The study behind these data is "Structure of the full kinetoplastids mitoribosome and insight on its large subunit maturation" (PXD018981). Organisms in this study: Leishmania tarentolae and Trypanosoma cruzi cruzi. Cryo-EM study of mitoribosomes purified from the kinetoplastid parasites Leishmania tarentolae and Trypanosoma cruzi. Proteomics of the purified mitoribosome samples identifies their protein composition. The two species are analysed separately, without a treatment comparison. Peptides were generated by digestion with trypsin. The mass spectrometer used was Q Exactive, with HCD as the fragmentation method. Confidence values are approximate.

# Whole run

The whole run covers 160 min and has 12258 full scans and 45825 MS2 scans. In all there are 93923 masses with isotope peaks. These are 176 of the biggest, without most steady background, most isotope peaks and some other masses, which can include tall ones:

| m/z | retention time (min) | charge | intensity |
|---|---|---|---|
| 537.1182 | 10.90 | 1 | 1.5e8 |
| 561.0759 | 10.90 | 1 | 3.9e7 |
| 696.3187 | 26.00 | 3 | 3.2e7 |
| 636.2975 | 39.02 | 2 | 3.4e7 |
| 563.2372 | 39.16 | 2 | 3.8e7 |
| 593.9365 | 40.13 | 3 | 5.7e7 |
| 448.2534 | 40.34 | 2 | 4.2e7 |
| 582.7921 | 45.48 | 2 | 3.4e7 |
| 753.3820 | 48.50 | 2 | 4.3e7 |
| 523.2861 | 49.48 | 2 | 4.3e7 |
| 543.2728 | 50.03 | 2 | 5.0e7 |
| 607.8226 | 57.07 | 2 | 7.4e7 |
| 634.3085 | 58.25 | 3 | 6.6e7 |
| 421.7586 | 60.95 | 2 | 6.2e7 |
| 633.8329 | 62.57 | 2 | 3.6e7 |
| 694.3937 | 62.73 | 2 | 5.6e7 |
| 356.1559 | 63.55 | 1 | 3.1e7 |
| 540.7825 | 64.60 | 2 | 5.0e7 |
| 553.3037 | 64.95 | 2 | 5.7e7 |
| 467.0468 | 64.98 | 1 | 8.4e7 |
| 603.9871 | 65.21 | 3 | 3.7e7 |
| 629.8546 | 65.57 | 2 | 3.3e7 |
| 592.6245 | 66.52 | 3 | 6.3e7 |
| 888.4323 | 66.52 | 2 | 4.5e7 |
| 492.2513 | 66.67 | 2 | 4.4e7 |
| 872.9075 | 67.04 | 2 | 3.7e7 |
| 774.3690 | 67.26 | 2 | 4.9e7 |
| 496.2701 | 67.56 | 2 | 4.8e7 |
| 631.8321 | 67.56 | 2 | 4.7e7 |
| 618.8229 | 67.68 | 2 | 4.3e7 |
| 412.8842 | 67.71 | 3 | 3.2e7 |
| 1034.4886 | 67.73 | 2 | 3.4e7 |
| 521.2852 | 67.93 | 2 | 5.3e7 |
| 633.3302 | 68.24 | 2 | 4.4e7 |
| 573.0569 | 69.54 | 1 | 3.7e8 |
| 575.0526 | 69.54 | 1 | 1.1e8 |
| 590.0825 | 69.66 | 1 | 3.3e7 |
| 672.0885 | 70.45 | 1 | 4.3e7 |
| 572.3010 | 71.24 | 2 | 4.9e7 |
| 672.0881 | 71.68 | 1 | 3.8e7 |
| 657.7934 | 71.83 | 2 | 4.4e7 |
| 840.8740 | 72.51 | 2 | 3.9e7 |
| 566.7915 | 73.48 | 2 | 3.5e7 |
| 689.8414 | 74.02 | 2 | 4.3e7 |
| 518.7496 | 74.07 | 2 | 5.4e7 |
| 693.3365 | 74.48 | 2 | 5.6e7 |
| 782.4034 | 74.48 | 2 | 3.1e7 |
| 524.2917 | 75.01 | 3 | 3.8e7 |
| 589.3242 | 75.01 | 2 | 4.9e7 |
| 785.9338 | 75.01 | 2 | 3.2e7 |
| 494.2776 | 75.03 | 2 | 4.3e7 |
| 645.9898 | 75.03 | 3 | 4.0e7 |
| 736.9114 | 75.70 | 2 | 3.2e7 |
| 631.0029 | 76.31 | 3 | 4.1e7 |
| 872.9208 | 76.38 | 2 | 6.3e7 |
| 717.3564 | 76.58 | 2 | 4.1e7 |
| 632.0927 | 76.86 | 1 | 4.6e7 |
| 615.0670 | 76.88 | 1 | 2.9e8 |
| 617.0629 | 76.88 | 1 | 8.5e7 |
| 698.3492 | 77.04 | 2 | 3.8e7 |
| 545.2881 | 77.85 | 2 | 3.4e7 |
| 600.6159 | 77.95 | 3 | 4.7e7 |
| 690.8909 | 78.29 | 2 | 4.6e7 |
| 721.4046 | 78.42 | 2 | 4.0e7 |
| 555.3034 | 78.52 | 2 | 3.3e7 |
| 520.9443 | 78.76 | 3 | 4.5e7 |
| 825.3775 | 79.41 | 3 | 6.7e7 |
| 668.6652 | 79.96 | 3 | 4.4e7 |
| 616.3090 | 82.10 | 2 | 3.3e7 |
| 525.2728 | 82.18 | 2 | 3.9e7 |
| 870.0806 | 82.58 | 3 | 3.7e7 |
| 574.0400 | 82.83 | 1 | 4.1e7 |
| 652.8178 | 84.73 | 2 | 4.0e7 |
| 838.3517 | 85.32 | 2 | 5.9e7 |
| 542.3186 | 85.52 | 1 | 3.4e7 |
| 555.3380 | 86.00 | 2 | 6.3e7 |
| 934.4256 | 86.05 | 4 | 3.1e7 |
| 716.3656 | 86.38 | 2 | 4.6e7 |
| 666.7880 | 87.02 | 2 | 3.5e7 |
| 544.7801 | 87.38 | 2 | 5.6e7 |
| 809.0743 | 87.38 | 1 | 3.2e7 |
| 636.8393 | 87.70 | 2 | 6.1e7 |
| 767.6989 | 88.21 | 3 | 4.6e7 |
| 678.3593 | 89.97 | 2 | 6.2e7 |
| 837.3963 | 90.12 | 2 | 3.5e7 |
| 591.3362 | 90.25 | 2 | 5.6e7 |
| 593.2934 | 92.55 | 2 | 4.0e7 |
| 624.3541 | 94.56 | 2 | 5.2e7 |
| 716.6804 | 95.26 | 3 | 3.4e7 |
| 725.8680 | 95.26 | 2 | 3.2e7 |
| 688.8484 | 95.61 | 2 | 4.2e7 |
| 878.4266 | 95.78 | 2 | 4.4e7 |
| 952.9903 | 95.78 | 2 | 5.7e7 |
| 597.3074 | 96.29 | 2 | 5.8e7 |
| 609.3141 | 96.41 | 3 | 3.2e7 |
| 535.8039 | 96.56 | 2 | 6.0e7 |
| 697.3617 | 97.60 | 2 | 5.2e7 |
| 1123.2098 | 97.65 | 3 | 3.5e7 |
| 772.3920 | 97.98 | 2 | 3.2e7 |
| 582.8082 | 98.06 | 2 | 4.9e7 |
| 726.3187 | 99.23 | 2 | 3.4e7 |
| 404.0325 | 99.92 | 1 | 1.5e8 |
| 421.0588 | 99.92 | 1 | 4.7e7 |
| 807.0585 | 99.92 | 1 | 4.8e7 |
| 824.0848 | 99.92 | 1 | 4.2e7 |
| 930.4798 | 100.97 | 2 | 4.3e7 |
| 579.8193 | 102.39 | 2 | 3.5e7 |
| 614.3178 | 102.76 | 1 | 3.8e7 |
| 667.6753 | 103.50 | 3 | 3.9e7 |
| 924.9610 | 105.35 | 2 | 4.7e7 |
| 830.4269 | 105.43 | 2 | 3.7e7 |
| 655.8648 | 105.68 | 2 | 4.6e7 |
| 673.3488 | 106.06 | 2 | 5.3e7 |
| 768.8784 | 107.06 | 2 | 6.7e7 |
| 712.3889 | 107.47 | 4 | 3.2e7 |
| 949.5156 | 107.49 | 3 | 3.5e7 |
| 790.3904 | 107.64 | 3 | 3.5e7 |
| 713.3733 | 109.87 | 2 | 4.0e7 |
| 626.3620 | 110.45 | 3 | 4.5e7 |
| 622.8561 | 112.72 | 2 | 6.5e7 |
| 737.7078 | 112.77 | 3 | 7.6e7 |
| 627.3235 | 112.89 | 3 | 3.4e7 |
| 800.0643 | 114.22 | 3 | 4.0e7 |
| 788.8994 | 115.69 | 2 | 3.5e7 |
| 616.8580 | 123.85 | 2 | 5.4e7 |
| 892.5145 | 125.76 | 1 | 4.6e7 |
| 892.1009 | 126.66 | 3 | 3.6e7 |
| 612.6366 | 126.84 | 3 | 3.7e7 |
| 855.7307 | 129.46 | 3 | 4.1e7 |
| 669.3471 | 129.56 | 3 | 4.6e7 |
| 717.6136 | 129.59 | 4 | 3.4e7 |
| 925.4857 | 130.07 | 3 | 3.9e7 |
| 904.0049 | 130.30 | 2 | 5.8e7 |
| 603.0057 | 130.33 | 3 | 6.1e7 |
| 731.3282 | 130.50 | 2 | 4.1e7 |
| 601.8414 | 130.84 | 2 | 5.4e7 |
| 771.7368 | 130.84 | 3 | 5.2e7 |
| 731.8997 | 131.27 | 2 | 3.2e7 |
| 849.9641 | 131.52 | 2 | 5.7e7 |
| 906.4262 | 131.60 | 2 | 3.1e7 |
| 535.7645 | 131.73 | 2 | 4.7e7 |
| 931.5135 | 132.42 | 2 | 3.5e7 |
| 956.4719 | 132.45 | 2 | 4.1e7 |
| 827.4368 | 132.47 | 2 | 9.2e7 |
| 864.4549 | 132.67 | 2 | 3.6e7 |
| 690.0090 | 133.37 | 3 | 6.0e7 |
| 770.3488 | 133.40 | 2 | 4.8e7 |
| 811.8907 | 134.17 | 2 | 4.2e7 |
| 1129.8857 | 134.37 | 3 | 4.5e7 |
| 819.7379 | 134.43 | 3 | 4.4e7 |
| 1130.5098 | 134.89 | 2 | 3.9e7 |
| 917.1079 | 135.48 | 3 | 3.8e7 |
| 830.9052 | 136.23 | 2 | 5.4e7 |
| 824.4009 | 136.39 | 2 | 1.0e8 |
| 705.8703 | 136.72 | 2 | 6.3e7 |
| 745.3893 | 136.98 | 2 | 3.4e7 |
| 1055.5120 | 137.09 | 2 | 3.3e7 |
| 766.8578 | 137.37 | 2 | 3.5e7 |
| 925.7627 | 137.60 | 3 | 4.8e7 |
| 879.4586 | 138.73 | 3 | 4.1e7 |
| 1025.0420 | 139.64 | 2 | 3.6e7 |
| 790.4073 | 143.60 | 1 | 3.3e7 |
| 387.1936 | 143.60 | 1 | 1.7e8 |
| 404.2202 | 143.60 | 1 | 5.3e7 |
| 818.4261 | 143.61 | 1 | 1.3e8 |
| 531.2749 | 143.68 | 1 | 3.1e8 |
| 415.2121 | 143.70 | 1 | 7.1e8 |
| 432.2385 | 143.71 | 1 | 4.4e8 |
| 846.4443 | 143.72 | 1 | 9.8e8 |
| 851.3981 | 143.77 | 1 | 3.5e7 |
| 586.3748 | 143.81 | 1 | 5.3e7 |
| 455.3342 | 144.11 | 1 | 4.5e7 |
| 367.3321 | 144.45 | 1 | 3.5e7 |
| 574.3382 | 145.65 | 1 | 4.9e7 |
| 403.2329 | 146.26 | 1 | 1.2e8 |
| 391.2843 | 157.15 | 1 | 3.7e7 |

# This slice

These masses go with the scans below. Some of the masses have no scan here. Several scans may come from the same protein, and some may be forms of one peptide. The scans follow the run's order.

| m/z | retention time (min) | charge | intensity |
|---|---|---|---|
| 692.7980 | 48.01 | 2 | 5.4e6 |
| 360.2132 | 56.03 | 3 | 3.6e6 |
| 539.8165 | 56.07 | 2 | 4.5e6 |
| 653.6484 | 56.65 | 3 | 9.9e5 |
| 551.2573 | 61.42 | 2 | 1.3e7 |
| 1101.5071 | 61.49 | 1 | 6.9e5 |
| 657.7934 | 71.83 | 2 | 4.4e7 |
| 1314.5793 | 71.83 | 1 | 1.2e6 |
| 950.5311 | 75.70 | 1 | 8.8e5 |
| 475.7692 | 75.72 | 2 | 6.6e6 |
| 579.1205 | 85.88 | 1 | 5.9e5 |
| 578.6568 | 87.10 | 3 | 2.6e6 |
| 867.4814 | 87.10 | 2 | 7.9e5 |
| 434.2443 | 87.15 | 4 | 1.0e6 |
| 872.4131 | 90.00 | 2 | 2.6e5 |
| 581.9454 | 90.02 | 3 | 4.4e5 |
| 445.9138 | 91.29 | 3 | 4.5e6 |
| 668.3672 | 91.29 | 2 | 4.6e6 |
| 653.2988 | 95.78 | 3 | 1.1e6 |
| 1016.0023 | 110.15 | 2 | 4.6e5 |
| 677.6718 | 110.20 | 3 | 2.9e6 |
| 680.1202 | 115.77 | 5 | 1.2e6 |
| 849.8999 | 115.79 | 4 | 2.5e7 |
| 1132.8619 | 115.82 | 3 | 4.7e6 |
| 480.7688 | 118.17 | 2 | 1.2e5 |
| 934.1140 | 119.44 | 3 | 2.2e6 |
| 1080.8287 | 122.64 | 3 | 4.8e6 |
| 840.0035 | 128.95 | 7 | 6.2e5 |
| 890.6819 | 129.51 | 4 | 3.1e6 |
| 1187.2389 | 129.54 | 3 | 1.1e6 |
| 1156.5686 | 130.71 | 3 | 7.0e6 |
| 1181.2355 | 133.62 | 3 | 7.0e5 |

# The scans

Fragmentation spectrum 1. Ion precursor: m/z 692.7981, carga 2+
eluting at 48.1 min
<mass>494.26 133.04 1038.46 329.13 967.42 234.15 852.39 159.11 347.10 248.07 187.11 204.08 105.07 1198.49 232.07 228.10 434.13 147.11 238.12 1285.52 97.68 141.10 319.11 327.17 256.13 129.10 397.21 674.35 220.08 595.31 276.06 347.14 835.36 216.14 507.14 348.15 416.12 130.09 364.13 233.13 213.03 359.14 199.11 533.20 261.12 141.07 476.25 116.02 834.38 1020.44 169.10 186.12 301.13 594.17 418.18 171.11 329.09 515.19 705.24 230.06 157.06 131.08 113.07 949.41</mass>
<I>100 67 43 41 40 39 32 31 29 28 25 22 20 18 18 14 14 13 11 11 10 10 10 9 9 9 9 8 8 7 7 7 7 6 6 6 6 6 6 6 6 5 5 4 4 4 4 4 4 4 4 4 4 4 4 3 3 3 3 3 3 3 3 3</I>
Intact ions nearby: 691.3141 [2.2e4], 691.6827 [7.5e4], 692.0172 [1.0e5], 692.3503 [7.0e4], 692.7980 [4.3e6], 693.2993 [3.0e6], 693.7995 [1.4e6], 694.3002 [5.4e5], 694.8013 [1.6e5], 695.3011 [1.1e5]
Peptide call: VSC[+57.0215]ADC[+57.0215]PTPYSK (99%)
From: Pyruvate dehydrogenase E1 component subunit beta (LtaPh_2518000, A0A640KP99)
Peak assignments: 494.26 = y4, 133.04 = imm C(cam), 1038.46 = y9, 329.13 = b3-H2O, 967.42 = y8, 234.15 = y2, 852.39 = y7, 159.11 = a2, 347.10 = int(C[+57.0215]AD), 248.07 = int(SC[+57.0215]), 187.11 = b2, 204.08 = int(C[+57.0215]A-CO), 1198.49 = y10, 232.07 = int(C[+57.0215]A), 434.13 = int(SC[+57.0215]AD), 147.11 = y1, 1285.52 = y11, 319.11 = int(SC[+57.0215]A), 129.10 = y1-H2O, 397.21 = y3, 674.35 = y6-H2O, 220.08 = int(SC[+57.0215]-CO), 595.31 = y5, 276.06 = int(DC[+57.0215]), 347.14 = b3, 835.36 = y7-NH3, 216.14 = y2-H2O, 507.14 = int(C[+57.0215]ADC[+57.0215]), 348.15 = int(PYS), 130.09 = y1-NH3, 233.13 = int(PY-CO), 359.14 = int(C[+57.0215]PT), 199.11 = int(PT), 533.20 = b5, 261.12 = int(PY), 476.25 = y4-H2O, 834.38 = y7-H2O, 1020.44 = y9-H2O, 169.10 = b2-H2O, 418.18 = b4, 171.11 = int(PT-CO), 515.19 = b5-H2O, 230.06 = int(SC[+57.0215]-H2O), 949.41 = y8-H2O

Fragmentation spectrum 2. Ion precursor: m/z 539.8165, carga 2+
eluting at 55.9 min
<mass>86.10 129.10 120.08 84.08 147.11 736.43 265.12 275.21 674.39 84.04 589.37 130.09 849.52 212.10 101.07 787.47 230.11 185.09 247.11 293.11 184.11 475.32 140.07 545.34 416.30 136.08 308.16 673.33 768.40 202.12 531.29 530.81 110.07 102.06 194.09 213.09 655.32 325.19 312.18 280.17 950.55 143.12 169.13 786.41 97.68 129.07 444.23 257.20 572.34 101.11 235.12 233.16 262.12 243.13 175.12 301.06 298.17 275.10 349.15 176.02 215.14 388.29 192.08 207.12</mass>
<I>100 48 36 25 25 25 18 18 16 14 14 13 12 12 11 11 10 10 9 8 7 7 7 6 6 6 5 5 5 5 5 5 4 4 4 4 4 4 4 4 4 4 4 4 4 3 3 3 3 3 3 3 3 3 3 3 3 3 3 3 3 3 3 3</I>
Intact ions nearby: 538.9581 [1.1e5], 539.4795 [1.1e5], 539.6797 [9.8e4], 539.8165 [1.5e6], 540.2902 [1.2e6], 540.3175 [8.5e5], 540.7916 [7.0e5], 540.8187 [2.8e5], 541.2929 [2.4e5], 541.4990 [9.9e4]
Peptide call: QTIFNSIKK (99%)
From: Pyruvate dehydrogenase E1 component subunit beta (LtaPh_2518000, A0A640KP99)
Peak assignments: 86.10 = imm L/I, 129.10 = y1-H2O, 120.08 = imm F, 84.08 = imm K-NH3, 147.11 = y1, 736.43 = y6, 275.21 = y2, 84.04 = imm Q-NH3, 589.37 = y5, 130.09 = y1-NH3, 849.52 = y7, 212.10 = b2-H2O, 101.07 = a1, 230.11 = b2, 475.32 = y4, 673.33 = b6-H2O, 202.12 = a2, 530.81 = p-H2O++, 213.09 = b2-NH3, 325.19 = b3-H2O, 786.41 = b7-H2O, 257.20 = y2-H2O, 572.34 = y5-NH3, 101.11 = imm K, 262.12 = int(FN), 349.15 = int(FNS), 215.14 = int(TI), 388.29 = y3

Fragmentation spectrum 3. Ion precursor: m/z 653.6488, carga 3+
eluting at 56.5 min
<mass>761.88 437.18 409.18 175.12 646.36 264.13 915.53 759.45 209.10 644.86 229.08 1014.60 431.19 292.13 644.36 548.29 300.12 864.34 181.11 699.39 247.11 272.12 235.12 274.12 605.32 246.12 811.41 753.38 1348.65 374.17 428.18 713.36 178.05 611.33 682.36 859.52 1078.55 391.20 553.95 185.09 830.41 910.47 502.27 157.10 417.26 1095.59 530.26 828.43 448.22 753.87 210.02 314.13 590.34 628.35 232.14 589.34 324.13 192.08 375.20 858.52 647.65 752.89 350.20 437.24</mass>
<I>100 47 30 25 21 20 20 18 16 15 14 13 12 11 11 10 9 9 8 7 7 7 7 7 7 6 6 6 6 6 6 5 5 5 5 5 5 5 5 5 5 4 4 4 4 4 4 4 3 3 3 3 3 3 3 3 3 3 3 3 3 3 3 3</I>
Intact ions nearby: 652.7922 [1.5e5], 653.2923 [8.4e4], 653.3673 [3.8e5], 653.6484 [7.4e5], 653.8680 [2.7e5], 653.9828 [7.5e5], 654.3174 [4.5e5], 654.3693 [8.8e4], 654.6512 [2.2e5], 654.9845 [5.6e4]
Peptide call: [+42.0106]-ADAHPSENPAVEAPRAER (99%)
From: Small ribosomal subunit protein uS5 (LtaPh_3204800, A0A640KQS2)
Peak assignments: 761.88 = y14++, 437.18 = b4, 409.18 = a4, 175.12 = y1, 209.10 = int(AH), 229.08 = b2, 548.29 = y10++, 300.12 = b3, 864.34 = b8, 181.11 = int(AH-CO), 699.39 = y6, 272.12 = a3, 235.12 = int(HP), 605.32 = y11++, 811.41 = y7-NH3, 753.38 = y14-NH3++, 428.18 = int(PSEN), 713.36 = y13++, 611.33 = y5-NH3, 682.36 = y6-NH3, 1078.55 = y10-NH3, 553.95 = y15+++, 185.09 = int(PS), 830.41 = y15++, 910.47 = y8-NH3, 157.10 = int(PS-CO), 1095.59 = y10, 828.43 = y7, 314.13 = int(PSE), 628.35 = y5, 324.13 = int(DAH), 375.20 = y3, 647.65 = p-H2O+++, 752.89 = y14-H2O++, 350.20 = y6++
Probably co-isolated: QYVGVLGTAGKGR/2 at m/z 653.37, with 232.14 = y2, 292.13 = b2, 391.20 = b3, 417.26 = y4, 448.22 = b4, 589.34 = y6, 646.36 = y7, 759.45 = y8, 858.52 = y9, 915.53 = y10, 1014.60 = y11

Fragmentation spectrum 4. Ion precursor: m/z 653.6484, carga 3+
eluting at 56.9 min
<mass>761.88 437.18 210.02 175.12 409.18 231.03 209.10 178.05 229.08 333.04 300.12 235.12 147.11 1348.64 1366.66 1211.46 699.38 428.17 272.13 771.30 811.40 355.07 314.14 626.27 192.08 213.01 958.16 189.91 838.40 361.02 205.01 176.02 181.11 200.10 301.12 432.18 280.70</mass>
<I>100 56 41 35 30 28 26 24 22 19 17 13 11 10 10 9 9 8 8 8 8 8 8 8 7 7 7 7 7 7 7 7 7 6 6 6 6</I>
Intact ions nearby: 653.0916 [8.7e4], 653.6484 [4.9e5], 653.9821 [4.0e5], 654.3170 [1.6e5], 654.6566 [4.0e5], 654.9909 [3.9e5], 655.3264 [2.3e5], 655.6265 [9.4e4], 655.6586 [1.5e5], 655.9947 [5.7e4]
The same precursor as scan 3 and at about the same time. Recurring here: that scan's b2, b3, b4, y1, y6 and y14++.
Peptide call: [+42.0106]-ADAHPSENPAVEAPRAER (90%)
From: Small ribosomal subunit protein uS5 (LtaPh_3204800, A0A640KQS2)
Peak assignments: 761.88 = y14++, 437.18 = b4, 175.12 = y1, 409.18 = a4, 209.10 = int(AH), 229.08 = b2, 300.12 = b3, 235.12 = int(HP), 699.38 = y6, 428.17 = int(PSEN), 272.13 = a3, 811.40 = y7-NH3, 314.14 = int(PSE), 181.11 = int(AH-CO)

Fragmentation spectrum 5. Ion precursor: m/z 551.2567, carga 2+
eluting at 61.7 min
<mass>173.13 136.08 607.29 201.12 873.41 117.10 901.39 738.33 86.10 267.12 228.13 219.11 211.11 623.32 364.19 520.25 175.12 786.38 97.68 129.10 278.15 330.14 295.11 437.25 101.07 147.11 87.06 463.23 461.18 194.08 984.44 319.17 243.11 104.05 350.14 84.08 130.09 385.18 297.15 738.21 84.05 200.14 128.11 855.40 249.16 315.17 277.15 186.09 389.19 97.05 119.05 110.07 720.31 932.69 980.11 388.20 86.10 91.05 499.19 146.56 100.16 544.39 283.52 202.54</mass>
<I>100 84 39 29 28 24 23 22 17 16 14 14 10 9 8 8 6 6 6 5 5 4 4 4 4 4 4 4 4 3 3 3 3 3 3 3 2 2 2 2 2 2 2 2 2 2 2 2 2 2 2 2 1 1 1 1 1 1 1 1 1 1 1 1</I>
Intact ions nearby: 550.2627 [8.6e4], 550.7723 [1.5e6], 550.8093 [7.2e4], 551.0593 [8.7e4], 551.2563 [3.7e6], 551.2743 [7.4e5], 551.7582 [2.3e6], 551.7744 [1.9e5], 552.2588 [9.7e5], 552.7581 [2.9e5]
Peptide call: SLYMSGGQMK (99%)
From: Pyruvate dehydrogenase E1 component subunit beta (LtaPh_2518000, A0A640KP99)
Peak assignments: 173.13 = a2, 136.08 = imm Y, 607.29 = y6, 201.12 = b2, 901.39 = y8, 738.33 = y7, 86.10 = imm L/I, 267.12 = int(YM-CO), 364.19 = b3, 520.25 = y5, 129.10 = y1-H2O, 278.15 = y2, 330.14 = int(SGGQ), 295.11 = int(YM), 101.07 = imm Q, 147.11 = y1, 463.23 = y4, 243.11 = int(GGQ), 104.05 = imm M, 84.08 = imm K-NH3, 130.09 = y1-NH3, 84.05 = imm Q-NH3, 249.16 = int(LY-CO), 277.15 = int(LY), 186.09 = int(GQ), 389.19 = y3-NH3, 720.31 = y7-H2O, 388.20 = y3-H2O
Probably co-isolated: VQSYGEYVR/2 at m/z 550.77, with 175.12 = y1, 228.13 = b2, 315.17 = b3, 437.25 = y3, 623.32 = y5, 786.38 = y6, 873.41 = y7

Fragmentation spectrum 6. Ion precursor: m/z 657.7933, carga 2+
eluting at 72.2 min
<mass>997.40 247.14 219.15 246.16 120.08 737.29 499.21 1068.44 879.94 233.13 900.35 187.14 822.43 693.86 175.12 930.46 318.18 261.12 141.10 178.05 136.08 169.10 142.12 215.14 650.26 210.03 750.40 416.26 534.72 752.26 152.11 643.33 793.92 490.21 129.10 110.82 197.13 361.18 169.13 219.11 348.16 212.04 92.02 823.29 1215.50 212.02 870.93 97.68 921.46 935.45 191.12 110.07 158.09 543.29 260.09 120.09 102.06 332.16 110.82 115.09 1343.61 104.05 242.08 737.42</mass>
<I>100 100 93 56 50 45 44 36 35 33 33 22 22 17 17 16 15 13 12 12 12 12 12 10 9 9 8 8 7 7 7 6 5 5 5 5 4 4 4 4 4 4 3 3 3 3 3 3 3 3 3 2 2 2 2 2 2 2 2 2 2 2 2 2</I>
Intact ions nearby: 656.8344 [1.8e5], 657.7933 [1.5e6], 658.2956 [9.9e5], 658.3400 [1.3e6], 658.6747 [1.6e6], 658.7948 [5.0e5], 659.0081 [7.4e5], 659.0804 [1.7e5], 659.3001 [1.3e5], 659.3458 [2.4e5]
Peptide call: VFAPYSC[+57.0215]EDAR (99%)
From: Pyruvate dehydrogenase E1 component subunit beta (LtaPh_2518000, A0A640KP99)
Peak assignments: 997.40 = y8, 247.14 = b2, 219.15 = a2, 246.16 = y2, 120.08 = imm F, 737.29 = y6, 499.21 = y8++, 1068.44 = y9, 233.13 = int(PY-CO), 900.35 = y7, 175.12 = y1, 318.18 = b3, 261.12 = int(PY), 141.10 = int(AP-CO), 136.08 = imm Y, 169.10 = int(AP), 650.26 = y5, 534.72 = y9++, 752.26 = int(PYSC[+57.0215]ED), 490.21 = y8-H2O++, 361.18 = y3, 219.11 = int(FA), 348.16 = int(PYS), 1215.50 = y10, 191.12 = int(FA-CO), 158.09 = y1-NH3, 102.06 = imm E, 332.16 = int(APY)

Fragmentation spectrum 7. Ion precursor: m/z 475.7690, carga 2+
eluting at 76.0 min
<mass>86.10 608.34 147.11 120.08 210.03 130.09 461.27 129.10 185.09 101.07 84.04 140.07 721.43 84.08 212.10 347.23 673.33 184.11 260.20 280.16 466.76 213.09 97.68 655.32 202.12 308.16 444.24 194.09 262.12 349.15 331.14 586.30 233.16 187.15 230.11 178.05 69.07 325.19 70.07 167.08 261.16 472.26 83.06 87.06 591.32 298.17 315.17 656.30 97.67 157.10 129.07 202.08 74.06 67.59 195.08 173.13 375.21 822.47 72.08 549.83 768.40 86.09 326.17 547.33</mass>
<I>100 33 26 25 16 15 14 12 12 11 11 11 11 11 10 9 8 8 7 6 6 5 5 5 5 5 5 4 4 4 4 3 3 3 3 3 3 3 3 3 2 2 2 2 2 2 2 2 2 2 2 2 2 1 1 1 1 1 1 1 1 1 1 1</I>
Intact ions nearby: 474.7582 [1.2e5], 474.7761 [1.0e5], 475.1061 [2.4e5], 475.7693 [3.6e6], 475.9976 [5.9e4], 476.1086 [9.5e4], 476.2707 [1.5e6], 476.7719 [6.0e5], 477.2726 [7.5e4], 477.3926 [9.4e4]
Compared with scan 2, this peptide measures about 128.10 Da lighter. The peaks in common include scan 2's b2 and y1. Shifted by that mass: scan 2's y3 to 260.20 (y2 here), y4 to 347.23 (y3 here), y5 to 461.27 (y4 here), y6 to 608.34 (y5 here), y7 to 721.43 (y6 here).
Peptide call: QTIFNSIK (99%)
From: Pyruvate dehydrogenase E1 component subunit beta (LtaPh_2518000, A0A640KP99)
Peak assignments: 86.10 = imm L/I, 608.34 = y5, 147.11 = y1, 120.08 = imm F, 130.09 = y1-NH3, 461.27 = y4, 129.10 = y1-H2O, 101.07 = a1, 84.04 = imm Q-NH3, 721.43 = y6, 84.08 = imm K-NH3, 212.10 = b2-H2O, 347.23 = y3, 673.33 = b6-H2O, 260.20 = y2, 466.76 = p-H2O++, 213.09 = b2-NH3, 202.12 = a2, 262.12 = int(FN), 349.15 = int(FNS), 331.14 = int(FNS-H2O), 586.30 = b5-H2O, 233.16 = int(IF-CO), 230.11 = b2, 325.19 = b3-H2O, 261.16 = int(IF), 472.26 = b4-H2O, 87.06 = imm N, 591.32 = y5-NH3, 315.17 = int(NSI), 202.08 = int(NS), 74.06 = imm T, 375.21 = int(IFN), 822.47 = y7, 326.17 = b3-NH3

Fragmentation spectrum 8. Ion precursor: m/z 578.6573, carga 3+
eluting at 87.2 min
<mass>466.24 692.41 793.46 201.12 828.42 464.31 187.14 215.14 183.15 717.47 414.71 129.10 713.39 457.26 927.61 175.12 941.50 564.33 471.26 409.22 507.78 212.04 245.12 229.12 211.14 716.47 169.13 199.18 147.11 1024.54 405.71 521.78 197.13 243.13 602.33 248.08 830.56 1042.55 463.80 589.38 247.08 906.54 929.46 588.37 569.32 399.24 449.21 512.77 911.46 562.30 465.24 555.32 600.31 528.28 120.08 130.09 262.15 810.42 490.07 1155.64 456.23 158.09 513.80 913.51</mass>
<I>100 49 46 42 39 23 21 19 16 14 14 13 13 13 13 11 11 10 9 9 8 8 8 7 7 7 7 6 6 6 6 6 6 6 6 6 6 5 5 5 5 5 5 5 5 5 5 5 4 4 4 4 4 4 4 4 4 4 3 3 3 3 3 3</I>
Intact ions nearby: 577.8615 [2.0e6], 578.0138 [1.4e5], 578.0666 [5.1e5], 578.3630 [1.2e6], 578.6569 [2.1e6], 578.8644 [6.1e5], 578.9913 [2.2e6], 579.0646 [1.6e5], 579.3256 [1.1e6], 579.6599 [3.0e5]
Peptide call: IEREGKDITLIGFSR (99%)
From: Pyruvate dehydrogenase E1 component subunit beta (LtaPh_2518000, A0A640KP99)
Peak assignments: 466.24 = y4, 692.41 = y6, 793.46 = y7, 201.12 = int(DI-CO), 828.42 = b7, 215.14 = a2, 414.71 = b7++, 713.39 = b6, 175.12 = y1, 941.50 = b8, 471.26 = b8++, 409.22 = y3, 245.12 = y2-NH3, 229.12 = int(DI), 1024.54 = b9-H2O, 405.71 = b7-H2O++, 521.78 = b9++, 243.13 = b2, 1042.55 = b9, 906.54 = y8, 569.32 = b10-H2O++, 399.24 = b3, 449.21 = y4-NH3, 512.77 = b9-H2O++, 562.30 = y5-NH3, 528.28 = b4, 120.08 = imm F, 262.15 = y2, 810.42 = b7-H2O, 1155.64 = b10, 158.09 = y1-NH3, 913.51 = a8

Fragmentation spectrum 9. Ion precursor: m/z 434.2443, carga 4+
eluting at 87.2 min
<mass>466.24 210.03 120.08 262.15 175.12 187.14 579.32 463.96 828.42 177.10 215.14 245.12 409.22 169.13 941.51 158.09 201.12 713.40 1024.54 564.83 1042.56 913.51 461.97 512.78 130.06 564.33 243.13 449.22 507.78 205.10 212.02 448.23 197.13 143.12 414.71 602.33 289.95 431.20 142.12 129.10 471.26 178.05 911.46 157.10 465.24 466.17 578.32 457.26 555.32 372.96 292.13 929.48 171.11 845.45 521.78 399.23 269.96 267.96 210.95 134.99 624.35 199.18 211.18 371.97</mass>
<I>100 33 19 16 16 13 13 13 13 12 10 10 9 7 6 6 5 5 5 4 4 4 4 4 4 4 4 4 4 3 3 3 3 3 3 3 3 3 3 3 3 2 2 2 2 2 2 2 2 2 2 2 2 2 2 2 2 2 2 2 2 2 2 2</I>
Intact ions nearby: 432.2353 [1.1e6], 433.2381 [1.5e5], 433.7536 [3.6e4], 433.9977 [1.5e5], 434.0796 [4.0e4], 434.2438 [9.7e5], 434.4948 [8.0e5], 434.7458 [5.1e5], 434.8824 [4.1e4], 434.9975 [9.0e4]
Same neutral mass as scan 8, at another charge and at about the same time. Recurring here: scan 8's b8, b8++, b9, b9++, y1, y2, y3 and y4.
Peptide call: IEREGKDITLIGFSR (99%)
From: Pyruvate dehydrogenase E1 component subunit beta (LtaPh_2518000, A0A640KP99)
Peak assignments: 466.24 = y4, 120.08 = imm F, 262.15 = y2, 175.12 = y1, 579.32 = y5, 828.42 = b7, 177.10 = int(GF-CO), 215.14 = a2, 245.12 = y2-NH3, 409.22 = y3, 941.51 = b8, 158.09 = y1-NH3, 713.40 = b6, 1024.54 = b9-H2O, 1042.56 = b9, 913.51 = a8, 512.78 = b9-H2O++, 243.13 = b2, 449.22 = y4-NH3, 205.10 = int(GF), 448.23 = y4-H2O, 143.12 = int(IG-CO), 414.71 = b7++, 471.26 = b8++, 578.32 = b10++, 292.13 = int(GFS), 171.11 = int(IG), 521.78 = b9++, 399.23 = b3

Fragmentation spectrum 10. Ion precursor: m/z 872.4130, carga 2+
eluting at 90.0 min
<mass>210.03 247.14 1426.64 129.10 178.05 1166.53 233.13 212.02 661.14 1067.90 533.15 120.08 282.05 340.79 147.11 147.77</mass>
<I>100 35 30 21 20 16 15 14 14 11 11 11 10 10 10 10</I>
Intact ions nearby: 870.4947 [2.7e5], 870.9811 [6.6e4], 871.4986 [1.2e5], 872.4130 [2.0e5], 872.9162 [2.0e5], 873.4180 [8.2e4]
Relative to scan 6, this peptide measures about 429.24 Da heavier. Shared peaks include scan 6's b2. Moved by the same mass: that scan's y6 to 1166.53 (y10 here), y8 to 1426.64 (y12 here).
Peptide call: VFAPYSC[+57.0215]EDARGMIK (90%)
From: Pyruvate dehydrogenase E1 component subunit beta (LtaPh_2518000, A0A640KP99)
Peak assignments: 247.14 = b2, 1426.64 = y12, 129.10 = y1-H2O, 1166.53 = y10, 120.08 = imm F, 147.11 = y1

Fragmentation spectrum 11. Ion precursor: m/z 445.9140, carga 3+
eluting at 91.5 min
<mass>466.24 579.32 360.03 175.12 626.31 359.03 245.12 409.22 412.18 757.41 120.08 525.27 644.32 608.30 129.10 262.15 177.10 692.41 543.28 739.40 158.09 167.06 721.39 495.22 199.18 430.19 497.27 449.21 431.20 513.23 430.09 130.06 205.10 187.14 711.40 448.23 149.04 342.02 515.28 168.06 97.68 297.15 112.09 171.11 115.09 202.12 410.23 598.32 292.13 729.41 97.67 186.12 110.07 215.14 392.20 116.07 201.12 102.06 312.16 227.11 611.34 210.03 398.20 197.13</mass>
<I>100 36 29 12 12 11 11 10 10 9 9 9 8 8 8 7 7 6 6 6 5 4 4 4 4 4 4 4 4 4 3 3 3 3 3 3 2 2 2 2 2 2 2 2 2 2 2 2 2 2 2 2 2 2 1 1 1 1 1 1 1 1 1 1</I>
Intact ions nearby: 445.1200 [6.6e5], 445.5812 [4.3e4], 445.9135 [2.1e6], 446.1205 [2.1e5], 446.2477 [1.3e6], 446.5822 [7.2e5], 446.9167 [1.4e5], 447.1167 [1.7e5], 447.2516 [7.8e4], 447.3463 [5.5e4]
Compared with scan 9, this peptide measures about 398.23 Da lighter. Shared peaks include scan 9's y1, y2, y3, y4 and y5. Shifted by that mass: that scan's b7 to 430.19 (b4 here), b8 to 543.28 (b5 here), b9 to 644.32 (b6 here).
Peptide call: EGKDITLIGFSR (99%)
From: Pyruvate dehydrogenase E1 component subunit beta (LtaPh_2518000, A0A640KP99)
Peak assignments: 466.24 = y4, 579.32 = y5, 175.12 = y1, 626.31 = b6-H2O, 245.12 = y2-NH3, 409.22 = y3, 412.18 = b4-H2O, 757.41 = b7, 120.08 = imm F, 525.27 = b5-H2O, 644.32 = b6, 262.15 = y2, 177.10 = int(GF-CO), 692.41 = y6, 543.28 = b5, 739.40 = b7-H2O, 158.09 = y1-NH3, 430.19 = b4, 449.21 = y4-NH3, 205.10 = int(GF), 187.14 = int(IT-CO), 448.23 = y4-H2O, 515.28 = a5, 297.15 = b3-H2O, 112.09 = imm R-NH3, 171.11 = int(IG), 292.13 = int(GFS), 729.41 = a7, 186.12 = int(GK), 215.14 = int(IT), 392.20 = y3-NH3, 102.06 = a1, 197.13 = int(IT-H2O)

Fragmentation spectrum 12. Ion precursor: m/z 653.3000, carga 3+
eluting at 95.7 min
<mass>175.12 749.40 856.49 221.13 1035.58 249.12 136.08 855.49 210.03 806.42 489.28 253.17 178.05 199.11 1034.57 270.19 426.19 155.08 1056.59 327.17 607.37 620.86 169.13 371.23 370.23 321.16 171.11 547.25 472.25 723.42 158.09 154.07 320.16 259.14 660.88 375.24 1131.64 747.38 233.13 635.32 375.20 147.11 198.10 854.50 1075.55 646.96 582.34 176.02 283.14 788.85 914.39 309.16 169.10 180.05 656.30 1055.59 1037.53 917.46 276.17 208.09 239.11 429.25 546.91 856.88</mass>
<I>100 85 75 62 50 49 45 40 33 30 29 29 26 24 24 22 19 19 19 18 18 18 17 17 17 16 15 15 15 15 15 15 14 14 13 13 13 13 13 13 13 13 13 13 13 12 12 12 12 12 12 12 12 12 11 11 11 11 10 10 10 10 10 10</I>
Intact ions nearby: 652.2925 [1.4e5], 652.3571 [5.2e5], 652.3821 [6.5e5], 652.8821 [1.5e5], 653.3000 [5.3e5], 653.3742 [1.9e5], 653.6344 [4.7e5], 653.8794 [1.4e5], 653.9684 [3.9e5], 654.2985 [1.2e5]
Peptide call: unassigned

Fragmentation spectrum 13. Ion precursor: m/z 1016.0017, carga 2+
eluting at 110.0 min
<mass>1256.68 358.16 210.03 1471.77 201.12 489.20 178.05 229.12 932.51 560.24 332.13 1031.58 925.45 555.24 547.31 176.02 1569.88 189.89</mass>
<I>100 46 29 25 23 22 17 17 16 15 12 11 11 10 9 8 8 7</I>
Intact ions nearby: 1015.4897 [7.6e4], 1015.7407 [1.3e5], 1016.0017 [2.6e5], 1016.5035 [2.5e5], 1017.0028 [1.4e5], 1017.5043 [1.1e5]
Peptide call: DIEMASQPQVADVMAAAKR (90%)
From: Pyruvate dehydrogenase E1 component subunit beta (LtaPh_2518000, A0A640KP99)
Peak assignments: 1256.68 = y12, 358.16 = b3, 1471.77 = y14, 201.12 = a2, 489.20 = b4, 229.12 = b2, 932.51 = y9, 560.24 = b5, 332.13 = int(EMA), 1031.58 = y10

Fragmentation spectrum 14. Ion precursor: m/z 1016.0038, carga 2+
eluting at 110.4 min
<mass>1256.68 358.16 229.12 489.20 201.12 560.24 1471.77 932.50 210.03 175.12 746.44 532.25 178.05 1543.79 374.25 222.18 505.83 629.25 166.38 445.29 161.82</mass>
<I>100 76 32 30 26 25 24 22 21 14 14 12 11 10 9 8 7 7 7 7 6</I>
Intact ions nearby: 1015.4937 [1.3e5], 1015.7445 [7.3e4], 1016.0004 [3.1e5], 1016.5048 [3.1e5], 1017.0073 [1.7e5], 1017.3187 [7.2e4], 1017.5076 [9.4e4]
The same precursor as scan 13 and at about the same time. The peaks in common include that scan's b2, b3, b4, b5, y9, y12 and y14.
Peptide call: DIEMASQPQVADVMAAAKR (99%)
From: Pyruvate dehydrogenase E1 component subunit beta (LtaPh_2518000, A0A640KP99)
Peak assignments: 1256.68 = y12, 358.16 = b3, 229.12 = b2, 489.20 = b4, 201.12 = a2, 560.24 = b5, 1471.77 = y14, 932.50 = y9, 175.12 = y1, 746.44 = y7, 374.25 = y3, 445.29 = y4

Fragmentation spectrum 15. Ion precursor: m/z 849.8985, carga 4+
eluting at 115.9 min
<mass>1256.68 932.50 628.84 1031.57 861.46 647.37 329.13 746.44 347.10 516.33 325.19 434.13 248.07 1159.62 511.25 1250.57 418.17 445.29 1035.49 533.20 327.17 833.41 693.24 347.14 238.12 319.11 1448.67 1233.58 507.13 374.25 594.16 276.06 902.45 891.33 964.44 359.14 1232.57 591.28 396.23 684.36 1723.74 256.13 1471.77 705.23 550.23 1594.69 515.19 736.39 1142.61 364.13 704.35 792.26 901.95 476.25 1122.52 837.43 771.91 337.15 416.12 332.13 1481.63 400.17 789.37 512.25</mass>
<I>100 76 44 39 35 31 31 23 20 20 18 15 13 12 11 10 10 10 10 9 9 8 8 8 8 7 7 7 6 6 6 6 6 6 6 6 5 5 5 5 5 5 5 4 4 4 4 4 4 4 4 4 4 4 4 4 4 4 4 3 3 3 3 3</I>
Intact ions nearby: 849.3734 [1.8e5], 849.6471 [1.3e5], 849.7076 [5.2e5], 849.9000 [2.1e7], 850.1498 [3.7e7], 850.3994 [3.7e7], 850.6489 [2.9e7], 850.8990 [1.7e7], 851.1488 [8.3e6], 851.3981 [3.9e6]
Relative to scan 14, the neutral mass is about 1365.57 Da heavier. Recurring here: scan 14's y3, y4, y7, y9, y12 and y14. Moved by the same mass: scan 14's b2 to 1594.69 (b14 here), b3 to 1723.74 (b15 here).
Peptide call: VSC[+57.0215]ADC[+57.0215]PTPYSKDIEMASQPQVADVMAAAKR (99%)
From: Pyruvate dehydrogenase E1 component subunit beta (LtaPh_2518000, A0A640KP99)
Peak assignments: 1256.68 = y12, 932.50 = y9, 628.84 = y12++, 1031.57 = y10, 861.46 = y8, 647.37 = y6, 329.13 = b3-H2O, 746.44 = y7, 347.10 = int(C[+57.0215]AD), 516.33 = y5, 325.19 = int(PQV), 434.13 = int(SC[+57.0215]AD), 248.07 = int(SC[+57.0215]), 1159.62 = y11, 511.25 = int(PQVAD), 418.17 = b4, 445.29 = y4, 533.20 = b5, 693.24 = b6, 347.14 = b3, 319.11 = int(SC[+57.0215]A), 507.13 = int(C[+57.0215]ADC[+57.0215]), 374.25 = y3, 276.06 = int(DC[+57.0215]), 902.45 = y17++ isotope, 891.33 = b8, 359.14 = int(C[+57.0215]PT), 591.28 = int(PYSKD), 684.36 = y13-NH3++, 1723.74 = b15, 1471.77 = y14, 1594.69 = b14, 515.19 = b5-H2O, 736.39 = y14++, 1142.61 = y11-NH3, 901.95 = y17++, 476.25 = int(PYSK), 837.43 = y16++, 771.91 = y15++, 332.13 = int(EMA), 400.17 = b4-H2O

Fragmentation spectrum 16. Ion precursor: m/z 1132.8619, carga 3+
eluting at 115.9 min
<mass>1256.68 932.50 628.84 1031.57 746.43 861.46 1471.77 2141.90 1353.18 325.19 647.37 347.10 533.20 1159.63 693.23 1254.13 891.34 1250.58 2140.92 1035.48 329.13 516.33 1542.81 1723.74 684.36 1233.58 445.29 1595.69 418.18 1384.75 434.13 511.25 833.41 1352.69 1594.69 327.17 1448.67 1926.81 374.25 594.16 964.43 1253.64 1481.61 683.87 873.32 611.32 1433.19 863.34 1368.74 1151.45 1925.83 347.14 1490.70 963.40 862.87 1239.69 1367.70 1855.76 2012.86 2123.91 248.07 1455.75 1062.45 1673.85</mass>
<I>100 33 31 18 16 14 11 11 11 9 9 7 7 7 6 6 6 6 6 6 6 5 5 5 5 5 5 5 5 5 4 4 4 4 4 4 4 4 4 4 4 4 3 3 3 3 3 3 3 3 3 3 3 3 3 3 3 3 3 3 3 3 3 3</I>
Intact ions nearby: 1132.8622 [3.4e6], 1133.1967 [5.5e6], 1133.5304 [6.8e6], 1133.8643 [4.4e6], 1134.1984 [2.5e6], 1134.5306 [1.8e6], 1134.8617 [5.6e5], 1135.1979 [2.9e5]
The same neutral mass as scan 15, in a different charge state and at about the same time. Recurring here: scan 15's y7, y8, y9, y10, y11, y12, y12++ and y14.
Peptide call: VSC[+57.0215]ADC[+57.0215]PTPYSKDIEMASQPQVADVMAAAKR (99%)
From: Pyruvate dehydrogenase E1 component subunit beta (LtaPh_2518000, A0A640KP99)
Peak assignments: 1256.68 = y12, 932.50 = y9, 628.84 = y12++, 1031.57 = y10, 746.43 = y7, 861.46 = y8, 1471.77 = y14, 1353.18 = y25++ isotope, 325.19 = int(PQV), 647.37 = y6, 347.10 = int(C[+57.0215]AD), 533.20 = b5, 1159.63 = y11, 693.23 = b6, 891.34 = b8, 329.13 = b3-H2O, 516.33 = y5, 1542.81 = y15, 1723.74 = b15, 684.36 = y13-NH3++, 445.29 = y4, 1595.69 = b14 isotope, 418.18 = b4, 1384.75 = y13, 434.13 = int(SC[+57.0215]AD), 511.25 = int(PQVAD), 1352.69 = y25++, 1594.69 = b14, 374.25 = y3, 1253.64 = y23++, 1481.61 = b13, 683.87 = y13-H2O++, 873.32 = b8-H2O, 863.34 = a8, 1151.45 = b10, 347.14 = b3, 963.40 = b17++, 1367.70 = y13-NH3, 2012.86 = b18, 248.07 = int(SC[+57.0215]), 1673.85 = y16

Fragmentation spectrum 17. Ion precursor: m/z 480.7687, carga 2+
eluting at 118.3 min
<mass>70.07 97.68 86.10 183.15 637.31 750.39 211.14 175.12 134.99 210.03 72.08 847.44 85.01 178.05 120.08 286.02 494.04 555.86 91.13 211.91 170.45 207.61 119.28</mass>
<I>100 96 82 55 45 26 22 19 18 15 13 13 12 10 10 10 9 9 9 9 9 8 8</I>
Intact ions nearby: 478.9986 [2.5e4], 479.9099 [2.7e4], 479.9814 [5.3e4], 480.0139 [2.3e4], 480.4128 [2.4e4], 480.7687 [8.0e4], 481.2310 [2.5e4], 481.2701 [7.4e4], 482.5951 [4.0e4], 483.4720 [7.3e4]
Peptide call: LPIFWER (99%)
From: Uncharacterized protein (ECC02_000424, A0A7J6YHR1, Trypanosoma cruzi)
Peak assignments: 70.07 = imm P, 86.10 = imm L/I, 183.15 = a2, 637.31 = y4, 750.39 = y5, 211.14 = b2, 175.12 = y1, 847.44 = y6, 120.08 = imm F

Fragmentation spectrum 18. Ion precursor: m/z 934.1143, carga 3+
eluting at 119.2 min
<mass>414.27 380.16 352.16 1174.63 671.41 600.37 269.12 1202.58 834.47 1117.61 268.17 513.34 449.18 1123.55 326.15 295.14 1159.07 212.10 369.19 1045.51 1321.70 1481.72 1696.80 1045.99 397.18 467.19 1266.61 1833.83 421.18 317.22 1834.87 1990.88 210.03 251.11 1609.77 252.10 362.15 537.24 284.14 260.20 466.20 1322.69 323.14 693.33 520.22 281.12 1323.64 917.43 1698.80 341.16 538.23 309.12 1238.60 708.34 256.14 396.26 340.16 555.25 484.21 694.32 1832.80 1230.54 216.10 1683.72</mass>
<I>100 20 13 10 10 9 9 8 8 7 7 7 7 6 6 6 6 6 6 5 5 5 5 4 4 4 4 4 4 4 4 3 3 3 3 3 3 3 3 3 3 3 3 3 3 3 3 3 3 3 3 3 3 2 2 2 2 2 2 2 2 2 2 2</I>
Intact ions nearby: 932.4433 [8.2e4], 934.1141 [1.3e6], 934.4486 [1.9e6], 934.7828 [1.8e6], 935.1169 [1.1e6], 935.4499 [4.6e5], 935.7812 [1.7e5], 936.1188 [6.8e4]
Peptide call: GPNGASAGVGAQHSQC[+57.0215]FGPWYASVPGLK (99%)
From: Pyruvate dehydrogenase E1 component subunit beta (LtaPh_2518000, A0A640KP99)
Peak assignments: 414.27 = y4, 380.16 = b5-NH3, 1174.63 = y11, 671.41 = y7, 600.37 = y6, 269.12 = b3, 1202.58 = y23++, 834.47 = y8, 1117.61 = y10, 268.17 = int(PGL), 513.34 = y5, 1123.55 = y21++, 326.15 = b4, 1159.07 = y22++, 212.10 = int(PN), 369.19 = a5, 1045.51 = y19++, 1321.70 = y12, 1481.72 = y13, 1696.80 = y15, 397.18 = b5, 467.19 = b6-NH3, 1266.61 = y25++, 317.22 = y3, 251.11 = b3-H2O, 1609.77 = y14, 252.10 = b3-NH3, 537.24 = b7-H2O, 284.14 = int(PW), 260.20 = y2, 466.20 = b6-H2O, 693.33 = b9-H2O, 1323.64 = y26++, 917.43 = y16++, 341.16 = int(GPW), 538.23 = b7-NH3, 309.12 = b4-NH3, 256.14 = int(PW-CO), 396.26 = y4-H2O, 340.16 = int(PNGA), 555.25 = b7, 484.21 = b6, 694.32 = b9-NH3, 216.10 = int(SQ), 1683.72 = b18

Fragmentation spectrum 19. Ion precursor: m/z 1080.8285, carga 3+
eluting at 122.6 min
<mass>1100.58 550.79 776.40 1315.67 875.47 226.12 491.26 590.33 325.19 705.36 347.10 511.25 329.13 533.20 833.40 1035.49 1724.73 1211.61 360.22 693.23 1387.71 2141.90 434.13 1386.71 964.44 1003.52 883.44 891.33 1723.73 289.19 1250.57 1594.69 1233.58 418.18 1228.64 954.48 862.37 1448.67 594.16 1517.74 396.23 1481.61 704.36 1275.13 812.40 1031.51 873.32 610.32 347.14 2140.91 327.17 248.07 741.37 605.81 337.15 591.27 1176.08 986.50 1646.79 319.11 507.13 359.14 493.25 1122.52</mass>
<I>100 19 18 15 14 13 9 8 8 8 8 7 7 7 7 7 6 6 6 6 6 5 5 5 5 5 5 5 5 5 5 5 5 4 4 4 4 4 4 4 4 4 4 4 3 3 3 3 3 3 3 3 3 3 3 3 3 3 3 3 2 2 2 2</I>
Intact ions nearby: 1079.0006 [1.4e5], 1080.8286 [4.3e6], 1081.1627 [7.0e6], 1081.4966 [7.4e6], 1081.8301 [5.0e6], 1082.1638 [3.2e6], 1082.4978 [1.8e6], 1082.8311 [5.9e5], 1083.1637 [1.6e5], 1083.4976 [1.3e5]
Relative to scan 16, the neutral mass is about 156.10 Da lighter. The peaks in common include scan 16's b3, b4, b5, b6, b8, b13, b14 and b15. Moved by the same mass: scan 16's y4 to 289.19 (y3 here), y5 to 360.22 (y4 here), y6 to 491.26 (y5 here), y7 to 590.33 (y6 here), y8 to 705.36 (y7 here).
Peptide call: VSC[+57.0215]ADC[+57.0215]PTPYSKDIEMASQPQVADVMAAAK (99%)
From: Pyruvate dehydrogenase E1 component subunit beta (LtaPh_2518000, A0A640KP99)
Peak assignments: 1100.58 = y11, 550.79 = y11++, 776.40 = y8, 1315.67 = y13, 875.47 = y9, 226.12 = int(QP), 491.26 = y5, 590.33 = y6, 325.19 = int(PQV), 705.36 = y7, 347.10 = int(C[+57.0215]AD), 511.25 = int(PQVAD), 329.13 = b3-H2O, 533.20 = b5, 1724.73 = b15 isotope, 1211.61 = y12-NH3, 360.22 = y4, 693.23 = b6, 1387.71 = y14 isotope, 2141.90 = b19 isotope, 434.13 = int(SC[+57.0215]AD), 1386.71 = y14, 1003.52 = y10, 891.33 = b8, 1723.73 = b15, 289.19 = y3, 1594.69 = b14, 418.18 = b4, 1228.64 = y12, 862.37 = b15++, 1517.74 = y15, 396.23 = int(PQVA), 1481.61 = b13, 704.36 = int(PYSKDI), 873.32 = b8-H2O, 610.32 = int(PQVADV), 347.14 = b3, 2140.91 = b19, 248.07 = int(SC[+57.0215]), 605.81 = y12-H2O++, 591.27 = int(PYSKD), 986.50 = y10-NH3, 1646.79 = y16, 319.11 = int(SC[+57.0215]A), 507.13 = int(C[+57.0215]ADC[+57.0215]), 359.14 = int(C[+57.0215]PT)

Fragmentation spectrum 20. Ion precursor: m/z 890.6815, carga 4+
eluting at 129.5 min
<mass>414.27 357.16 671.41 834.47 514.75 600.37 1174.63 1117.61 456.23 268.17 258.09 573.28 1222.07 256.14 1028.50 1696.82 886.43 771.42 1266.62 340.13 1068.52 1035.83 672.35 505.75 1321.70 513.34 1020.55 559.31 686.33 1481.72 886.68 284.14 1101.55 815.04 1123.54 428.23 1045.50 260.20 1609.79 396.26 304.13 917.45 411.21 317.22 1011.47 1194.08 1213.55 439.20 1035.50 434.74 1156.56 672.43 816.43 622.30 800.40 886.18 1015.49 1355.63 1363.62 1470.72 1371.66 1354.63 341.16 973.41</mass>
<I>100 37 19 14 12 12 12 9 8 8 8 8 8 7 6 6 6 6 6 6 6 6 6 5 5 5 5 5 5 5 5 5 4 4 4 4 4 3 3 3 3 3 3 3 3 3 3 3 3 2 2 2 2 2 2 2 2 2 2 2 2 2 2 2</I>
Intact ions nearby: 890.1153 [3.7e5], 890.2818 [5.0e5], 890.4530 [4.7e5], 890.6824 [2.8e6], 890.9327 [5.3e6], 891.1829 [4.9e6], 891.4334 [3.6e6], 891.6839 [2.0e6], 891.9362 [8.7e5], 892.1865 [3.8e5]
Relative to scan 18, this peptide measures about 759.38 Da heavier. Recurring here: that scan's y12, y13, y14, y15, y16++, y19++, y21++ and y25++. Moved by the same mass: that scan's b3 to 1028.50 (b9 here), b5 to 1156.56 (b11 here).
Peptide call: C[+57.0215]PVVFRGPN[+0.9840]GASAGVGAQHSQC[+57.0215]FGPWYASVPGLK (95%)
From: Pyruvate dehydrogenase E1 component subunit beta (LtaPh_2518000, A0A640KP99)
Peak assignments: 414.27 = y4, 357.16 = b3, 671.41 = y7, 834.47 = y8, 514.75 = b9++, 600.37 = y6, 1174.63 = y11, 1117.61 = y10, 456.23 = b4, 268.17 = int(PGL), 258.09 = b2, 1222.07 = b24++, 256.14 = int(PW-CO), 1028.50 = b9, 1696.82 = y15, 886.43 = p-NH3++++, 1266.62 = y25++, 1068.52 = y31+++, 1035.83 = y30+++ isotope, 505.75 = b9-H2O++, 1321.70 = y12, 513.34 = y5, 1020.55 = y9, 559.31 = y10++, 686.33 = b14++, 1481.72 = y13, 886.68 = p-NH3++++ isotope, 284.14 = int(PW), 1101.55 = y32+++, 815.04 = b24+++, 1123.54 = y21++, 428.23 = a4, 1045.50 = y19++, 260.20 = y2, 1609.79 = y14, 396.26 = y4-H2O, 917.45 = y16++, 317.22 = y3, 1011.47 = b9-NH3, 1194.08 = y23-NH3++, 1213.55 = b24-NH3++, 1035.50 = y30+++, 1156.56 = b11, 816.43 = b7, 622.30 = b12++, 886.18 = p-H2O++++, 1355.63 = b14-NH3 isotope, 1363.62 = b26++, 1470.72 = b15, 1371.66 = b14, 1354.63 = b14-NH3, 341.16 = int(GPW)

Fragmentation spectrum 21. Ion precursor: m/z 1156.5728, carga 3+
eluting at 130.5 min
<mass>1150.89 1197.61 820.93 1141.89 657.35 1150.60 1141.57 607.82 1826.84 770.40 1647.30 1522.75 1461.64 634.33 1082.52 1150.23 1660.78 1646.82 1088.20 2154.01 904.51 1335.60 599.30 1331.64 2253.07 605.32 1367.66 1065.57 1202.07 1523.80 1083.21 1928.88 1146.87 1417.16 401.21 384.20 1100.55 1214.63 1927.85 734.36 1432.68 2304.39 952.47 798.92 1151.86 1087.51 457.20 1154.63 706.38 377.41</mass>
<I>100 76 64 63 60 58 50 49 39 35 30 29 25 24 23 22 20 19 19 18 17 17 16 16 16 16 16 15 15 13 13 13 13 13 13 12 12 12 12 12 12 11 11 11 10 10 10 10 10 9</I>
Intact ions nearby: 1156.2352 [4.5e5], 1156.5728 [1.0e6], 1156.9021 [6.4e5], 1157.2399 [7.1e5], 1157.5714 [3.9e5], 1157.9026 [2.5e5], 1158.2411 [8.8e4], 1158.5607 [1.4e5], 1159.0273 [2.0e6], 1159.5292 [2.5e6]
Peptide call: no peptide assigned

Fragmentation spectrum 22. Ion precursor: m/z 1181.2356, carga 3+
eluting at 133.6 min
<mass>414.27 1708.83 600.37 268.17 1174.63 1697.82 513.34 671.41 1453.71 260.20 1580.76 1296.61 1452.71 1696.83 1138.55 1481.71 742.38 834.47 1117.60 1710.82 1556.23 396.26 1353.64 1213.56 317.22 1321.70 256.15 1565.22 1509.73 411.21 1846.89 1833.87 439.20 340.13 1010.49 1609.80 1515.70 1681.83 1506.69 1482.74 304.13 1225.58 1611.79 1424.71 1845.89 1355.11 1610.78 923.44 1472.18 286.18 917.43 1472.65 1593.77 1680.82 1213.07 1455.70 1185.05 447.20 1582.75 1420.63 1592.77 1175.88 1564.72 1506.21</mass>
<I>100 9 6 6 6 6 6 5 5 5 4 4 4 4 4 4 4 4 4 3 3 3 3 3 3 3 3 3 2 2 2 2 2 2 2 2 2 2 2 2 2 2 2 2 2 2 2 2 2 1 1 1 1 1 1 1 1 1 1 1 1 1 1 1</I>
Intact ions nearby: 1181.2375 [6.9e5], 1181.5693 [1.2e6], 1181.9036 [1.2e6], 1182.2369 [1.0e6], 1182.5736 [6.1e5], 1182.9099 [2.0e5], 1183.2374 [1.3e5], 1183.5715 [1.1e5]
Relative to scan 20, the neutral mass is about 18.01 Da lighter. Shared peaks include scan 20's y8, y10, y11, y12, y13, y14, y15 and y16++. Moved by the same mass: that scan's b9 to 1010.49, b11 to 1138.55, b14 to 1353.64, b15 to 1452.71.
Peptide call: C[+39.9949]PVVFRGPNGASAGVGAQHSQC[+57.0215]FGPWYASVPGLK (70%); alternatively something else (30%)
From: Pyruvate dehydrogenase E1 component subunit beta (LtaPh_2518000, A0A640KP99), if the peptide is right
Peak assignments: 414.27 = y4, 1708.83 = b18, 600.37 = y6, 268.17 = int(PGL), 1174.63 = y11, 1697.82 = y15 isotope, 513.34 = y5, 671.41 = y7, 1453.71 = b15 isotope, 260.20 = y2, 1580.76 = b17, 1296.61 = b13, 1452.71 = b15, 1696.83 = y15, 1138.55 = b11, 1481.71 = y13, 742.38 = b6, 834.47 = y8, 1117.60 = y10, 1556.23 = b30-NH3++, 396.26 = y4-H2O, 1353.64 = b14, 317.22 = y3, 1321.70 = y12, 1565.22 = b30++ isotope, 1509.73 = b16, 411.21 = a4, 1846.89 = b19 isotope, 1833.87 = y16, 439.20 = b4, 340.13 = b3, 1010.49 = b9, 1609.80 = y14, 1681.83 = a18 isotope, 1506.69 = b29-NH3++, 1225.58 = b12, 1424.71 = a15, 1845.89 = b19, 923.44 = b19++, 917.43 = y16++, 1593.77 = y14-NH3 isotope, 1680.82 = a18, 447.20 = int(PWY), 1592.77 = y14-NH3, 1564.72 = b30++

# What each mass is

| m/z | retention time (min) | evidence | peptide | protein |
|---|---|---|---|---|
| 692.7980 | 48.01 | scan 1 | VSC[+57.0215]ADC[+57.0215]PTPYSK | Pyruvate dehydrogenase E1 component subunit beta (A0A640KP99) |
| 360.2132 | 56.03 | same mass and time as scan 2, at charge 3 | QTIFNSIKK | Pyruvate dehydrogenase E1 component subunit beta (A0A640KP99) |
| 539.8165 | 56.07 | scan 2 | QTIFNSIKK | Pyruvate dehydrogenase E1 component subunit beta (A0A640KP99) |
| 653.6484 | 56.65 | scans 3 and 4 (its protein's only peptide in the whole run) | [+42.0106]-ADAHPSENPAVEAPRAER | Small ribosomal subunit protein uS5 (A0A640KQS2) (rests on one peptide) |
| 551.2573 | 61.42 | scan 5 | SLYMSGGQMK | Pyruvate dehydrogenase E1 component subunit beta (A0A640KP99) |
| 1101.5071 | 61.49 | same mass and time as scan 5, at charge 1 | SLYMSGGQMK | Pyruvate dehydrogenase E1 component subunit beta (A0A640KP99) |
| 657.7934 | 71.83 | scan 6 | VFAPYSC[+57.0215]EDAR | Pyruvate dehydrogenase E1 component subunit beta (A0A640KP99) |
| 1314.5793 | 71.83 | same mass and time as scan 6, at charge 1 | VFAPYSC[+57.0215]EDAR | Pyruvate dehydrogenase E1 component subunit beta (A0A640KP99) |
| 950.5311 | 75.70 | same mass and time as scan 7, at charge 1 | QTIFNSIK | Pyruvate dehydrogenase E1 component subunit beta (A0A640KP99) |
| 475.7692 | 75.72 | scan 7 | QTIFNSIK | Pyruvate dehydrogenase E1 component subunit beta (A0A640KP99) |
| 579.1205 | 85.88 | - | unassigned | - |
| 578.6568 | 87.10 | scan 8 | IEREGKDITLIGFSR | Pyruvate dehydrogenase E1 component subunit beta (A0A640KP99) |
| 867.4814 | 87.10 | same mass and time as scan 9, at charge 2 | IEREGKDITLIGFSR | Pyruvate dehydrogenase E1 component subunit beta (A0A640KP99) |
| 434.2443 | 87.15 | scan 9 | IEREGKDITLIGFSR | Pyruvate dehydrogenase E1 component subunit beta (A0A640KP99) |
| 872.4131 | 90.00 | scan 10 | VFAPYSC[+57.0215]EDARGMIK | Pyruvate dehydrogenase E1 component subunit beta (A0A640KP99) |
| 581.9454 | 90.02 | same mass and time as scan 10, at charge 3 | VFAPYSC[+57.0215]EDARGMIK | Pyruvate dehydrogenase E1 component subunit beta (A0A640KP99) |
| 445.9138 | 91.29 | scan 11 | EGKDITLIGFSR | Pyruvate dehydrogenase E1 component subunit beta (A0A640KP99) |
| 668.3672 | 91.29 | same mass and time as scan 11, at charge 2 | EGKDITLIGFSR | Pyruvate dehydrogenase E1 component subunit beta (A0A640KP99) |
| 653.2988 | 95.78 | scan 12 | unassigned | - |
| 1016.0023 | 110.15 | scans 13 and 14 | DIEMASQPQVADVMAAAKR | Pyruvate dehydrogenase E1 component subunit beta (A0A640KP99) |
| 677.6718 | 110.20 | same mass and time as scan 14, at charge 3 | DIEMASQPQVADVMAAAKR | Pyruvate dehydrogenase E1 component subunit beta (A0A640KP99) |
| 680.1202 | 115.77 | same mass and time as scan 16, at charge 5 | VSC[+57.0215]ADC[+57.0215]PTPYSKDIEMASQPQVADVMAAAKR | Pyruvate dehydrogenase E1 component subunit beta (A0A640KP99) |
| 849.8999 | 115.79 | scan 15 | VSC[+57.0215]ADC[+57.0215]PTPYSKDIEMASQPQVADVMAAAKR | Pyruvate dehydrogenase E1 component subunit beta (A0A640KP99) |
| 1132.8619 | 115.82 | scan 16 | VSC[+57.0215]ADC[+57.0215]PTPYSKDIEMASQPQVADVMAAAKR | Pyruvate dehydrogenase E1 component subunit beta (A0A640KP99) |
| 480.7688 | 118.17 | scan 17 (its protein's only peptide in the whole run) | LPIFWER | Uncharacterized protein (A0A7J6YHR1) (rests on one peptide) |
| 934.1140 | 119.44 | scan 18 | GPNGASAGVGAQHSQC[+57.0215]FGPWYASVPGLK | Pyruvate dehydrogenase E1 component subunit beta (A0A640KP99) |
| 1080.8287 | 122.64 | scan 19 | VSC[+57.0215]ADC[+57.0215]PTPYSKDIEMASQPQVADVMAAAK | Pyruvate dehydrogenase E1 component subunit beta (A0A640KP99) |
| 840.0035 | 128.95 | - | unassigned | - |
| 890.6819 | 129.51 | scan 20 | C[+57.0215]PVVFRGPN[+0.9840]GASAGVGAQHSQC[+57.0215]FGPWYASVPGLK | Pyruvate dehydrogenase E1 component subunit beta (A0A640KP99) |
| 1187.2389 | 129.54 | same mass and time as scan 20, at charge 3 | C[+57.0215]PVVFRGPN[+0.9840]GASAGVGAQHSQC[+57.0215]FGPWYASVPGLK | Pyruvate dehydrogenase E1 component subunit beta (A0A640KP99) |
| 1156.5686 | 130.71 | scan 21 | unassigned | - |
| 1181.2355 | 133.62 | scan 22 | C[+39.9949]PVVFRGPNGASAGVGAQHSQC[+57.0215]FGPWYASVPGLK (uncertain) | Pyruvate dehydrogenase E1 component subunit beta (A0A640KP99), if the peptide is right |

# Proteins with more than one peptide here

- Scans 1, 2, 5, 6, 7, 8, 9, 10, 11, 13, 14, 15, 16, 18, 19 and 20: 13 peptides of Pyruvate dehydrogenase E1 component subunit beta (LtaPh_2518000, A0A640KP99). These scans cover residues 122-180, 222-236, 269-277 and 317-347 of its 350 residues. Scan 22 may belong here too.